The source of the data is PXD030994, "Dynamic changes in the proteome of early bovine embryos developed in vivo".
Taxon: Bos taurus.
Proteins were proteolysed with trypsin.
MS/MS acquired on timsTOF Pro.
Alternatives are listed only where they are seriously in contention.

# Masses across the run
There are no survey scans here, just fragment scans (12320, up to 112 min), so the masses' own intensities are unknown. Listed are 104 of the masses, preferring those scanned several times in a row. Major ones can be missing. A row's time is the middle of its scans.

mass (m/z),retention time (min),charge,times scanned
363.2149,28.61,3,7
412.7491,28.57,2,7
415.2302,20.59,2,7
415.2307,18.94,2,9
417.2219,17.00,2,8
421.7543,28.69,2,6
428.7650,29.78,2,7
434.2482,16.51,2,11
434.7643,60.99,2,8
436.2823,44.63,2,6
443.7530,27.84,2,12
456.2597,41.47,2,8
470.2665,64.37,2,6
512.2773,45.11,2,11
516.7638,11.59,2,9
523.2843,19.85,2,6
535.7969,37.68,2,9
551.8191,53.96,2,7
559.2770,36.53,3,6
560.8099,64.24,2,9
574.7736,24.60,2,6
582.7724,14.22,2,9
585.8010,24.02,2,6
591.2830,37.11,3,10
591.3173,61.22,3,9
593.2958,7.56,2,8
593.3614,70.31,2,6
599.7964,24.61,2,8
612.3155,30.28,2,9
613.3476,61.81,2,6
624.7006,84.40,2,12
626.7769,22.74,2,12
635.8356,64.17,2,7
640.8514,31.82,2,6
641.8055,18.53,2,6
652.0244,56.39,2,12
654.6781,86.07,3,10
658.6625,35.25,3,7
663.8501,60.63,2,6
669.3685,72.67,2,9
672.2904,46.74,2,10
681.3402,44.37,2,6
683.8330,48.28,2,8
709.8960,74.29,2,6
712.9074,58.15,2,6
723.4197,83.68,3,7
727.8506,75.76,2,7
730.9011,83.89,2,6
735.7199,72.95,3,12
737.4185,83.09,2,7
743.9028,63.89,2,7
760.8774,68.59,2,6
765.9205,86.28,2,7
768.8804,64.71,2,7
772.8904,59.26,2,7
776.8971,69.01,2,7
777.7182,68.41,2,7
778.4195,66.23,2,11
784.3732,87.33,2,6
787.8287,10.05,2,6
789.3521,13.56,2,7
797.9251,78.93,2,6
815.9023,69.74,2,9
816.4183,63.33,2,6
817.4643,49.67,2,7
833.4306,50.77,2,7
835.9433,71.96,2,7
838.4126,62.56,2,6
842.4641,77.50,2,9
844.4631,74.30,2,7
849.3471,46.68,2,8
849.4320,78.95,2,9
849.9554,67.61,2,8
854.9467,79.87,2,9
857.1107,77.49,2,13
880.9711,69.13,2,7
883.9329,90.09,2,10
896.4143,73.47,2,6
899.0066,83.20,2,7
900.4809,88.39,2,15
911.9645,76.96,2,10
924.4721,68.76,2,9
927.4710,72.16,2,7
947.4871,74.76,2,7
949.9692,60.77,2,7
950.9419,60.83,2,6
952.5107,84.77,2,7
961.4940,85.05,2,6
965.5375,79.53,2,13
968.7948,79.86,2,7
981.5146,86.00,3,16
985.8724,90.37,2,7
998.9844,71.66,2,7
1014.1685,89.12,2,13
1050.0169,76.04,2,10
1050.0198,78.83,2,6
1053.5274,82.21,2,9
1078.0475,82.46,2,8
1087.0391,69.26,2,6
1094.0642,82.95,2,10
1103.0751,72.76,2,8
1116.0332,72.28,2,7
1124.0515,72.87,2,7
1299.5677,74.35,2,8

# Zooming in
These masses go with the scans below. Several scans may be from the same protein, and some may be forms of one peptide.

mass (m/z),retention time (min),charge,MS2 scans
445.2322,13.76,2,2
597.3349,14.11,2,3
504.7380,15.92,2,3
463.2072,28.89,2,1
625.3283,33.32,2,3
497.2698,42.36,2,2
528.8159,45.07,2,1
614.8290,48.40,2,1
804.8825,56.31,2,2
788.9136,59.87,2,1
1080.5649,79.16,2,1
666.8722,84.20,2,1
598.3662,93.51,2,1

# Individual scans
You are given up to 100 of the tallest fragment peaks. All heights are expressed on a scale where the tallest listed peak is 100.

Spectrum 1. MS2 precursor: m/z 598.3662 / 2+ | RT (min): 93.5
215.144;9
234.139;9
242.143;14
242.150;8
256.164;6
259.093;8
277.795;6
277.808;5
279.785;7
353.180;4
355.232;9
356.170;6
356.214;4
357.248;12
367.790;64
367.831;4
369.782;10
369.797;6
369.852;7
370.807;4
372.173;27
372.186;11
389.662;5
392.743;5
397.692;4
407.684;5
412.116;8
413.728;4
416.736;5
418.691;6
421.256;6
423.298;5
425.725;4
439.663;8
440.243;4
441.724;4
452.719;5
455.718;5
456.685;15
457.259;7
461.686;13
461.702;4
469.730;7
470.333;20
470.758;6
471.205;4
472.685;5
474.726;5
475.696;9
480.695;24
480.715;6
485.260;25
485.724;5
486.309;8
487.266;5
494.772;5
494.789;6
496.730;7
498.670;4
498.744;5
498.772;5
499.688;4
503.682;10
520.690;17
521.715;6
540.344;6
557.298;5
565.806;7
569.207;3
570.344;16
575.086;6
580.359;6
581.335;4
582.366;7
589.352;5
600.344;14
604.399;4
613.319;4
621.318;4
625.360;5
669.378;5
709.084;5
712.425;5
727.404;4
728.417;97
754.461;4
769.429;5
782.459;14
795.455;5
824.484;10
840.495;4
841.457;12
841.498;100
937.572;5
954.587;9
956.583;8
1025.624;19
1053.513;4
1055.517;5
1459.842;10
Fragment assignments:
m/z 357.25: y3
m/z 470.33: y4
m/z 728.42: y6
m/z 841.50: y7
m/z 421.26: y7++
m/z 954.59: y8
m/z 1025.62: y9
m/z 242.15: b3
m/z 355.23: b4
m/z 824.48: y7-NH3
m/z 356.21: internal LLE
m/z 372.17: internal LEE
m/z 485.26: internal LLEE
Top candidate: GLALLEELLPK
Posterior probability: 0.99
Source protein: Mitochondrial fission 1 protein (FIS1, Q3T0I5)

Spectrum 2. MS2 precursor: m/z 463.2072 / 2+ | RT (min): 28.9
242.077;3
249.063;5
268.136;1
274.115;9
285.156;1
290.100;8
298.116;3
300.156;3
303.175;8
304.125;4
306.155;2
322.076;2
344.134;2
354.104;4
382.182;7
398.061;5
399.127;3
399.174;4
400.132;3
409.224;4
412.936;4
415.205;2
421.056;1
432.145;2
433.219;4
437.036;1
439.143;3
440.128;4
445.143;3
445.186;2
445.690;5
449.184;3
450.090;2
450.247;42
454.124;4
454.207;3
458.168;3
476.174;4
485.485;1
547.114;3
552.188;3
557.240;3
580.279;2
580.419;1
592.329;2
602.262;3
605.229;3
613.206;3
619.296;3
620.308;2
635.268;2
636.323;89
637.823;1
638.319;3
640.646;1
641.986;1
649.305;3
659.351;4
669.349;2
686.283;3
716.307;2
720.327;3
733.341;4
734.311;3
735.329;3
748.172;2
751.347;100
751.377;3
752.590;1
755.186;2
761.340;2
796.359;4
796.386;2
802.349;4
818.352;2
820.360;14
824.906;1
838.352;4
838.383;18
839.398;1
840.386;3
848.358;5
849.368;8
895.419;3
Fragment assignments:
m/z 303.18: y2
m/z 450.25: y3
m/z 636.32: y4
m/z 751.35: y5
m/z 838.38: y6
m/z 290.10: b3
m/z 476.17: b4
m/z 433.22: y3-NH3
m/z 619.30: y4-NH3
m/z 733.34: y5-H2O
m/z 734.31: y5-NH3
m/z 820.36: y6-H2O
m/z 458.17: b4-H2O
m/z 605.23: b5-H2O
m/z 454.21: precursor-H2O++
Top candidate: SSDWFQR
Posterior probability: 0.99
Source protein: Transducin-like enhancer protein 6 (TLE6, A0AAA9ST08)

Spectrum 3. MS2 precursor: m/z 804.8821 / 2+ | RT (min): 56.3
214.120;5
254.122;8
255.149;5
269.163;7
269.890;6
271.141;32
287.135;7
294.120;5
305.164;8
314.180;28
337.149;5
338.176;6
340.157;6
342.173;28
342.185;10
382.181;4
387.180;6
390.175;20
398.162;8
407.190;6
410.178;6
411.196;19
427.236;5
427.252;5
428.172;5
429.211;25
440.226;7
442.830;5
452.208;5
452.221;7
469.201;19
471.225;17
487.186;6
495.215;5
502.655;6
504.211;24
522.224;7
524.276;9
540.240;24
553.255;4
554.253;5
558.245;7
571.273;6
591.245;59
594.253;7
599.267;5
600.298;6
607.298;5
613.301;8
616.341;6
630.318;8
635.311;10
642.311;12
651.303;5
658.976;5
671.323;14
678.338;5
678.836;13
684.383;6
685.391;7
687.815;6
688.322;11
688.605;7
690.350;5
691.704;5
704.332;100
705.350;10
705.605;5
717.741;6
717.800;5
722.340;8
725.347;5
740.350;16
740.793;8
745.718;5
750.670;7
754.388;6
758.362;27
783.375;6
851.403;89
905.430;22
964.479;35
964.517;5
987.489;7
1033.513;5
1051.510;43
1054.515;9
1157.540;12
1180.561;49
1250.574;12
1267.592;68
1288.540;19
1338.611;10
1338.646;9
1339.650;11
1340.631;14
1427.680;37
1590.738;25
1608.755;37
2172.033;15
Fragment assignments:
m/z 390.18: y3
m/z 504.21: y4
m/z 591.25: y5
m/z 704.33: y6
m/z 851.40: y7
m/z 964.48: y8
m/z 1051.51: y9
m/z 1180.56: y10
m/z 1267.59: y11
m/z 1338.65: y12
m/z 705.35: y13++
m/z 271.14: b4
m/z 342.17: b5
m/z 429.21: b6
m/z 558.25: b7
m/z 758.36: b9
m/z 905.43: b10
m/z 678.84: b14++
m/z 1427.68: b15
m/z 487.19: y4-NH3
m/z 1033.51: y9-H2O
m/z 1250.57: y11-NH3
m/z 411.20: b6-H2O
m/z 540.24: b7-H2O
m/z 740.35: b9-H2O
m/z 1339.65: b14-NH3
m/z 314.18: a5
m/z 1608.76: precursor
m/z 410.18: internal SNHA
m/z 452.22: internal ISNH
Top candidate: AGAAASESLFISNHAY
Posterior probability: 0.99
Source protein: Fructose-bisphosphate aldolase (ALDOA, A0ABI0NJ70)

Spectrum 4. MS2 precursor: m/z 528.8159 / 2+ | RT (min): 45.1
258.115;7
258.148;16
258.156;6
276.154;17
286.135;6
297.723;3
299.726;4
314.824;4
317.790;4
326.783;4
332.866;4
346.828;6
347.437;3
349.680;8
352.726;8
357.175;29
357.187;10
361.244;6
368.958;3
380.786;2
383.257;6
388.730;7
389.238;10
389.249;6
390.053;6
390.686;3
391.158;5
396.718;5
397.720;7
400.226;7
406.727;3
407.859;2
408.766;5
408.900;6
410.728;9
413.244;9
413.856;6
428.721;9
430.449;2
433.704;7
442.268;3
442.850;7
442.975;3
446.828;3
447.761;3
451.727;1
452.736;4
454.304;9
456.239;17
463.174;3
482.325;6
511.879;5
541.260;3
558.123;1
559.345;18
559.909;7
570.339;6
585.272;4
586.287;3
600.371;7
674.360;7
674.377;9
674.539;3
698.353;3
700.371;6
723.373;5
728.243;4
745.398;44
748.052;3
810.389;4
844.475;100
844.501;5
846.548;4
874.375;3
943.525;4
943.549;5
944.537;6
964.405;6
Fragment assignments:
m/z 276.15: y2
m/z 389.24: y3
m/z 559.35: y5
m/z 674.38: y6
m/z 745.40: y7
m/z 844.48: y8
m/z 943.55: y9
m/z 258.15: y2-H2O
m/z 357.18: internal VADA
Top candidate: LVVADAVIEK
Posterior probability: 0.99
Source protein: Tryptophan--tRNA ligase, mitochondrial (WARS2, Q3T099)

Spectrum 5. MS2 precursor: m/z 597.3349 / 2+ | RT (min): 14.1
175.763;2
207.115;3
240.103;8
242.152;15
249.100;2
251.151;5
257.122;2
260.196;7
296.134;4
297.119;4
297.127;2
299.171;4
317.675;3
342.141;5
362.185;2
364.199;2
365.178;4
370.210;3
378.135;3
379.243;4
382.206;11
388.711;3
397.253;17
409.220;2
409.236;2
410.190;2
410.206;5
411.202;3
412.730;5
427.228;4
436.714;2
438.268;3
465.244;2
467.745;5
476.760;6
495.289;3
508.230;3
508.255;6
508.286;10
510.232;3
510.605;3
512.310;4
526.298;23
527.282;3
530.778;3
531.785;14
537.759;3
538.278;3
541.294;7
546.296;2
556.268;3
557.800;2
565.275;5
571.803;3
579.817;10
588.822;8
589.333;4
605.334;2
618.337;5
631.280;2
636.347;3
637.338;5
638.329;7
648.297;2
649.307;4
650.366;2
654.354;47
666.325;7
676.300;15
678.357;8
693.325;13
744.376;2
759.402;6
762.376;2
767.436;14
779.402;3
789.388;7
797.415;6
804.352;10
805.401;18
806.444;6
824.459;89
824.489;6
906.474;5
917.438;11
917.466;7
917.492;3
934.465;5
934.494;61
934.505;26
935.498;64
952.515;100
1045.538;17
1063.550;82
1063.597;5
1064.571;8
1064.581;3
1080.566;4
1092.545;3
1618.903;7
Fragment assignments:
m/z 260.20: y2
m/z 397.25: y3
m/z 526.30: y4
m/z 654.35: y5
m/z 767.44: y6
m/z 824.46: y7
m/z 412.73: y7++
m/z 952.52: y8
m/z 476.76: y8++
m/z 1080.57: y9
m/z 242.15: b2
m/z 370.21: b3
m/z 427.23: b4
m/z 797.42: b7
m/z 934.47: b8
m/z 467.75: b8++
m/z 379.24: y3-H2O
m/z 508.29: y4-H2O
m/z 636.35: y5-H2O
m/z 637.34: y5-NH3
m/z 806.44: y7-H2O
m/z 934.51: y8-H2O
m/z 935.50: y8-NH3
m/z 1063.55: y9-NH3
m/z 531.79: y9-H2O++
m/z 409.22: b4-H2O
m/z 410.21: b4-NH3
m/z 650.37: b6-H2O
m/z 779.40: b7-H2O
m/z 917.44: b8-NH3
m/z 906.47: a8
m/z 588.82: precursor-NH3++
m/z 251.15: internal HL
m/z 257.12: internal QQ
m/z 299.17: internal QGI
Top candidate: IQQGIQEHLK
Posterior probability: 0.99
Source protein: Transducin-like enhancer protein 6 (TLE6, A0AAA9ST08)

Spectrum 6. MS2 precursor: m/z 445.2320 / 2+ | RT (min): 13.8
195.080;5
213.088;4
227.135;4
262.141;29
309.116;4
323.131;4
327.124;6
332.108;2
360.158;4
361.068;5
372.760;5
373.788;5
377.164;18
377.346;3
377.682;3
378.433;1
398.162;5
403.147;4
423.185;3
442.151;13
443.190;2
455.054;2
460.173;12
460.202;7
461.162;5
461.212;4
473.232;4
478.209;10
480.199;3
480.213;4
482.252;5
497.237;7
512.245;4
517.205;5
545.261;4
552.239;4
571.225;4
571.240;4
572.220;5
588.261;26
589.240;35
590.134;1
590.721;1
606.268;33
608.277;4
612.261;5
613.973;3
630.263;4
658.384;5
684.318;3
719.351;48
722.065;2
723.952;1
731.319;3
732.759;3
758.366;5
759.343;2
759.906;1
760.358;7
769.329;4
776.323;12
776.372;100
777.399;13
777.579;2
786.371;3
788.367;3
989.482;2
Fragment assignments:
m/z 262.14: y2
m/z 377.16: y3
m/z 478.21: y4
m/z 606.27: y5
m/z 719.35: y6
m/z 776.37: y7
m/z 460.20: y4-H2O
m/z 588.26: y5-H2O
m/z 589.24: y5-NH3
m/z 758.37: y7-H2O
m/z 759.34: y7-NH3
m/z 332.11: internal TDD
Top candidate: LGIQTDDK
Posterior probability: 0.99
Source protein: Glutathione reductase (GSR, E1BKZ1)

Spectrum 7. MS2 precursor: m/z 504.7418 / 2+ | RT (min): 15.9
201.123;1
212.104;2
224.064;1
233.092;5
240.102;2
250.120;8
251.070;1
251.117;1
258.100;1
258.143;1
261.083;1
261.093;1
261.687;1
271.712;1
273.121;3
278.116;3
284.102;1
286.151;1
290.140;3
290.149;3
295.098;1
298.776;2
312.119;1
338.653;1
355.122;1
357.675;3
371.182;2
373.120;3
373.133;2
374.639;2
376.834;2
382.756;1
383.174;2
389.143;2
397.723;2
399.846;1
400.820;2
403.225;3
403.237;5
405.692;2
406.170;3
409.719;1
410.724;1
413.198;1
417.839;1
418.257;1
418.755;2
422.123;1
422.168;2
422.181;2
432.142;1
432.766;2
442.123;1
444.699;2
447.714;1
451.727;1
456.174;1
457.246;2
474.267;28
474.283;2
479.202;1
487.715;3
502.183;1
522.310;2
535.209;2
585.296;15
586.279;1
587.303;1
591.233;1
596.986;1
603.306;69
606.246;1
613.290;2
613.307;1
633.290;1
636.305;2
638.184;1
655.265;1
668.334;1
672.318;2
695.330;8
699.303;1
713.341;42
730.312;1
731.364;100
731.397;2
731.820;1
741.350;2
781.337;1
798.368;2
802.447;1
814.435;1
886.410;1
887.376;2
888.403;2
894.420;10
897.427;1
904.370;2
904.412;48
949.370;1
Fragment assignments:
m/z 290.15: y2
m/z 403.23: y3
m/z 474.27: y4
m/z 603.31: y5
m/z 731.36: y6
m/z 894.42: y7
m/z 447.71: y7++
m/z 278.12: b2
m/z 406.17: b3
m/z 535.21: b4
m/z 606.25: b5
m/z 273.12: y2-NH3
m/z 457.25: y4-NH3
m/z 585.30: y5-H2O
m/z 586.28: y5-NH3
m/z 713.34: y6-H2O
m/z 357.68: y6-NH3++
m/z 261.08: b2-NH3
m/z 389.14: b3-NH3
m/z 250.12: a2
Top candidate: NYQEALDR
Posterior probability: 0.99
Source protein: Transducin-like enhancer protein 6 (TLE6, A0AAA9ST08)

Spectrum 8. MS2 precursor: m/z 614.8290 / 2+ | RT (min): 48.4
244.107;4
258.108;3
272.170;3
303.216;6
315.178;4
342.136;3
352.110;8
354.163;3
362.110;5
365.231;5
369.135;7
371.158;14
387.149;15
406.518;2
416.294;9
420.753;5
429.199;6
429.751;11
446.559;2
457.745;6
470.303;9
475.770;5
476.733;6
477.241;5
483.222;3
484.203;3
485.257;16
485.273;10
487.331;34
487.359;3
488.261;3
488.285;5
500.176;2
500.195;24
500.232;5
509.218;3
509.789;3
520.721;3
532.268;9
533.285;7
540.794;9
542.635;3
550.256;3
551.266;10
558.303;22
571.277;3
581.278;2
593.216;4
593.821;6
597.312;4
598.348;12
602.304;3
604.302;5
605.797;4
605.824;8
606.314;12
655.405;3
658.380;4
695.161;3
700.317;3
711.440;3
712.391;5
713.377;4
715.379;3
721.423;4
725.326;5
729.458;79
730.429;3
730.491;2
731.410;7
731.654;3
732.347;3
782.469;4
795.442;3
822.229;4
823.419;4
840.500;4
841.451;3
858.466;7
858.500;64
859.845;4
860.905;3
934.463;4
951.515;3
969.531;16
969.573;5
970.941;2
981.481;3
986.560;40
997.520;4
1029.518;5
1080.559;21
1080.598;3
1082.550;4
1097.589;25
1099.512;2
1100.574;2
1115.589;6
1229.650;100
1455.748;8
Fragment assignments:
m/z 303.22: y2
m/z 416.29: y3
m/z 487.33: y4
m/z 729.46: y6
m/z 365.23: y6++
m/z 858.50: y7
m/z 429.75: y7++
m/z 986.56: y8
m/z 1115.59: y9
m/z 558.30: y9++
m/z 371.16: b3
m/z 500.20: b4
m/z 1082.55: b9
m/z 470.30: y4-NH3
m/z 711.44: y6-H2O
m/z 840.50: y7-H2O
m/z 420.75: y7-H2O++
m/z 969.53: y8-NH3
m/z 485.27: y8-NH3++
m/z 1097.59: y9-H2O
m/z 605.82: precursor-H2O++
m/z 606.31: precursor-NH3++
m/z 258.11: internal EQ
m/z 387.15: internal EQE
m/z 500.23: internal EQEL
Top candidate: (+42.01)-AEQELEALRK
Posterior probability: 0.99
Source protein: Programmed cell death protein 5 (PDCD5, Q2HJH9)

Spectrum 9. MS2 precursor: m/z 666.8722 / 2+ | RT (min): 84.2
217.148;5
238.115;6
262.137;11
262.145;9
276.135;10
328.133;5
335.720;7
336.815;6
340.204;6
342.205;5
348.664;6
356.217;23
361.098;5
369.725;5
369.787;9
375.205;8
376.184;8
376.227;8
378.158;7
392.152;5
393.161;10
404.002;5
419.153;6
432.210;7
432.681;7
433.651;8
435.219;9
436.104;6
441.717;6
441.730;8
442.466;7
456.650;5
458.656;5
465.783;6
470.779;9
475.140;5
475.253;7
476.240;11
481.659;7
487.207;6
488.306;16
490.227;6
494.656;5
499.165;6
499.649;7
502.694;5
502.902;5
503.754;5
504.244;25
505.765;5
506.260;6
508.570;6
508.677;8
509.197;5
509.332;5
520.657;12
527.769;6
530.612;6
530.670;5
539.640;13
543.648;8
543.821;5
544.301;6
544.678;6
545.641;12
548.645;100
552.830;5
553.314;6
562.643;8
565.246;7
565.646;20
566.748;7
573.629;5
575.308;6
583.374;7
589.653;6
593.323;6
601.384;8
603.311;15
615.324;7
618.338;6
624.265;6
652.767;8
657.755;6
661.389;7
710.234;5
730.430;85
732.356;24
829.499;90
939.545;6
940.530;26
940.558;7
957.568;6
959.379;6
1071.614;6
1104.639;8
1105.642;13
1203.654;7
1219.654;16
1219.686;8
Fragment assignments:
m/z 262.14: y2
m/z 488.31: y4
m/z 601.38: y5
m/z 730.43: y6
m/z 829.50: y7
m/z 957.57: y8
m/z 1104.64: y9
m/z 1219.65: y10
m/z 376.18: b3
m/z 504.24: b4
m/z 603.31: b5
m/z 732.36: b6
m/z 1071.61: b9
m/z 583.37: y5-H2O
m/z 939.55: y8-H2O
m/z 470.78: y8-NH3++
m/z 543.82: y9-H2O++
m/z 544.30: y9-NH3++
m/z 940.53: b8-H2O
m/z 356.22: internal ELL
m/z 375.21: internal FQV
m/z 490.23: internal DFQV
Top candidate: LDFQVELLLDK
Posterior probability: 0.99
Source protein: Integrin alpha-V (ITGAV, P80746)

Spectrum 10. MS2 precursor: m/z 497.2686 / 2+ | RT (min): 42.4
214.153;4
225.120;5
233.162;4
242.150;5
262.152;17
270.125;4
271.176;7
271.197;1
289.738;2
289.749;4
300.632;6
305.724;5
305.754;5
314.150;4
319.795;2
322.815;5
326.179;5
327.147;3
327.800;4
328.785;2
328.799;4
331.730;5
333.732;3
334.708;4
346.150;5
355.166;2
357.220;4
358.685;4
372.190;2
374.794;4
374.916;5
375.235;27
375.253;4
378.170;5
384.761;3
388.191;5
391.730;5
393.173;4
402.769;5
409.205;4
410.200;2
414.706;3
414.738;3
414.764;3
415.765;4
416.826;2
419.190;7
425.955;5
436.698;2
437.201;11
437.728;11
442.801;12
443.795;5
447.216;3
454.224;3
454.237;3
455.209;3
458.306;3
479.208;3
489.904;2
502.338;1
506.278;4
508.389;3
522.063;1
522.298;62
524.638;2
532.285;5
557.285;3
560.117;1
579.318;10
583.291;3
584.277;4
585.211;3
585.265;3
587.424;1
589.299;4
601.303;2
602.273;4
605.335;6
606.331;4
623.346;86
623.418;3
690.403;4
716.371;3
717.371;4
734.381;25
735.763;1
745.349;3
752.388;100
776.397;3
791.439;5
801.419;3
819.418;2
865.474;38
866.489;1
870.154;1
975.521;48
Fragment assignments:
m/z 262.15: y2
m/z 375.24: y3
m/z 522.30: y4
m/z 623.35: y5
m/z 752.39: y6
m/z 865.47: y7
m/z 242.15: b2
m/z 819.42: b7
m/z 357.22: y3-H2O
m/z 605.34: y5-H2O
m/z 606.33: y5-NH3
m/z 734.38: y6-H2O
m/z 225.12: b2-NH3
m/z 454.22: b4-H2O
m/z 455.21: b4-NH3
m/z 601.30: b5-H2O
m/z 602.27: b5-NH3
m/z 801.42: b7-H2O
m/z 214.15: a2
Top candidate: QLETFLSR
Posterior probability: 0.99
Source protein: Inositol polyphosphate 1-phosphatase (INPP1, P21327)

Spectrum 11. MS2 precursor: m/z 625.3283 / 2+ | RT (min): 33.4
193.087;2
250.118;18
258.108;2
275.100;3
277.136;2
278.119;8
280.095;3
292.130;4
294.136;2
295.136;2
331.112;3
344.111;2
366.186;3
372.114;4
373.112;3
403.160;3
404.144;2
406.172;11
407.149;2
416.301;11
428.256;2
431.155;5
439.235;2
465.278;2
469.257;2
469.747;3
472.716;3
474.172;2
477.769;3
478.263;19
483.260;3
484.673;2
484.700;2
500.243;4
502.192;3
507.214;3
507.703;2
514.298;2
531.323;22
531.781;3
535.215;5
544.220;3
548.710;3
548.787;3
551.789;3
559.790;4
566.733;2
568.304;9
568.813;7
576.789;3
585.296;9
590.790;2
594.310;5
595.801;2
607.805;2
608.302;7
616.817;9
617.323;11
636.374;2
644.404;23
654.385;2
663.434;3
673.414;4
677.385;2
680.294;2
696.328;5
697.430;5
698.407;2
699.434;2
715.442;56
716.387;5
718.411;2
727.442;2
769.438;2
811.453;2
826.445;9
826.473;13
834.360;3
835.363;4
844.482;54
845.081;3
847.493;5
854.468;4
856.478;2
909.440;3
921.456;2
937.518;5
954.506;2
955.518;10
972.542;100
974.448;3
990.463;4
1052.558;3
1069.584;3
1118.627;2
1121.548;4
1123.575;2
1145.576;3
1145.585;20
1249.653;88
Relative to scan 7, the neutral mass is about 241.17 Da heavier. The peaks in common include scan 7's b2, b3 and b4. Shifted by that mass: that scan's y2 to 531.32 (y4 here), y3 to 644.40 (y5 here), y4 to 715.44 (y6 here), y5 to 844.48 (y7 here), y6 to 972.54 (y8 here).
Fragment assignments:
m/z 416.30: y3
m/z 531.32: y4
m/z 644.40: y5
m/z 715.44: y6
m/z 844.48: y7
m/z 972.54: y8
m/z 568.30: y9++
m/z 278.12: b2
m/z 406.17: b3
m/z 535.22: b4
m/z 834.36: b7
m/z 990.46: b8
m/z 514.30: y4-NH3
m/z 697.43: y6-H2O
m/z 698.41: y6-NH3
m/z 826.47: y7-H2O
m/z 955.52: y8-NH3
m/z 477.77: y8-H2O++
m/z 478.26: y8-NH3++
m/z 559.79: y9-NH3++
m/z 250.12: a2
m/z 507.21: a4
m/z 616.82: precursor-NH3++
m/z 1249.65: precursor
m/z 258.11: internal QE
m/z 292.13: internal YQ
m/z 617.32: precursor-NH3++ 13C
Top candidate: NYQEALDRLK
Posterior probability: 0.99
Source protein: Transducin-like enhancer protein 6 (TLE6, A0AAA9ST08)

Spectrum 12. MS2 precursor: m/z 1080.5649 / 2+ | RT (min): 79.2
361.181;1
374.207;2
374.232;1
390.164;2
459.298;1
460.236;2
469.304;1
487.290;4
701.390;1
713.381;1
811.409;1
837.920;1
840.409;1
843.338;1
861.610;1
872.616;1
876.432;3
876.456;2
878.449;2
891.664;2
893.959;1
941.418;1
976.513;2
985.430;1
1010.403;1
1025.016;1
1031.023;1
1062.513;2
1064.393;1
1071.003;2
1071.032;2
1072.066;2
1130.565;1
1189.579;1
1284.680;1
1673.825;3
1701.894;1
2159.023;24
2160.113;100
Fragment assignments:
m/z 460.24: y4
m/z 701.39: y6
m/z 1284.68: y12
m/z 1673.83: y15
m/z 893.96: y16++
m/z 374.21: b3
m/z 487.29: b4
m/z 713.38: b6
m/z 876.46: b7
m/z 459.30: a4
m/z 1072.07: precursor-NH3++
m/z 2160.11: precursor
Top candidate: LPYLPEYPSQLTGQLPSEK
Posterior probability: 0.90
Source protein: Developmental pluripotency-associated protein 3 (DPPA3, A9Q1J7)

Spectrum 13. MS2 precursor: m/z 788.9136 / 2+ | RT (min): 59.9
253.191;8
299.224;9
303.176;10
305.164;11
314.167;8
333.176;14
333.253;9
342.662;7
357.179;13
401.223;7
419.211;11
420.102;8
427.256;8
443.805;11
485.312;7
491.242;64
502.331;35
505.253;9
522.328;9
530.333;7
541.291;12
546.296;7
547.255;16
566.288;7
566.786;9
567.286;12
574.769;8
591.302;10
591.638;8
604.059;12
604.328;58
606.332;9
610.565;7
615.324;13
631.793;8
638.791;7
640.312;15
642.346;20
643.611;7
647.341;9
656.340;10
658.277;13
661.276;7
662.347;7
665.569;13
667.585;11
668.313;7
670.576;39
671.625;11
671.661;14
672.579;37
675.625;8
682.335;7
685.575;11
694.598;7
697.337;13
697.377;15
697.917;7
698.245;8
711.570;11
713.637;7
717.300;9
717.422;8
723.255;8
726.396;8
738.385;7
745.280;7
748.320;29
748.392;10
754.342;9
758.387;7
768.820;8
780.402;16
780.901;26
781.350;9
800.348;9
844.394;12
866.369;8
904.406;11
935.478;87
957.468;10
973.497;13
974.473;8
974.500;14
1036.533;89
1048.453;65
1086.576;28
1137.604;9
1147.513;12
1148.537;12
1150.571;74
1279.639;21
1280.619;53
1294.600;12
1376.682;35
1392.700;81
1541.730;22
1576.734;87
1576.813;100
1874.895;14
Fragment assignments:
m/z 333.18: y3
m/z 491.24: y5
m/z 604.33: y6
m/z 717.42: y7
m/z 935.48: y9
m/z 1036.53: y10
m/z 1150.57: y11
m/z 1279.64: y12
m/z 640.31: y12++
m/z 1392.70: y13
m/z 427.26: b4
m/z 541.29: b5
m/z 642.35: b6
m/z 973.50: b9
m/z 1086.58: b10
m/z 566.79: y11-H2O++
m/z 567.29: y11-NH3++
m/z 631.79: y12-NH3++
m/z 780.40: precursor-NH3++
m/z 1576.81: precursor
m/z 780.90: precursor-NH3++ 13C
m/z 974.50: b9 13C
Top candidate: LAIENTM(+15.99)ALLGTDAK
Posterior probability: 0.99
Source protein: Sal-like protein 4 (SALL4, A0AAA9S6K0)

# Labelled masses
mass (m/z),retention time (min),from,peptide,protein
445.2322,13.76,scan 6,LGIQTDDK,GSR
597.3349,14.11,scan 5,IQQGIQEHLK,TLE6
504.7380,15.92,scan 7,NYQEALDR,TLE6
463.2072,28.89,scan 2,SSDWFQR,TLE6
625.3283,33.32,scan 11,NYQEALDRLK,TLE6
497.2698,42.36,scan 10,QLETFLSR,INPP1
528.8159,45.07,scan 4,LVVADAVIEK,WARS2
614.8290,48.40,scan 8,(+42.01)-AEQELEALRK,PDCD5
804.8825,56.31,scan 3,AGAAASESLFISNHAY,ALDOA
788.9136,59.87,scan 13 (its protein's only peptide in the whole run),LAIENTM(+15.99)ALLGTDAK,SALL4 (rests on one peptide)
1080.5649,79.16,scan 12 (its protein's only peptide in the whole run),LPYLPEYPSQLTGQLPSEK,DPPA3 (rests on one peptide)
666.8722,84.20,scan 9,LDFQVELLLDK,ITGAV
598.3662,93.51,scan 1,GLALLEELLPK,FIS1

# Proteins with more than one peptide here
- Scans 2, 5, 7 and 11: 4 peptides of Transducin-like enhancer protein 6 (TLE6, A0AAA9ST08). These scans cover residues 12-21, 45-54 and 147-153 of its 604 residues.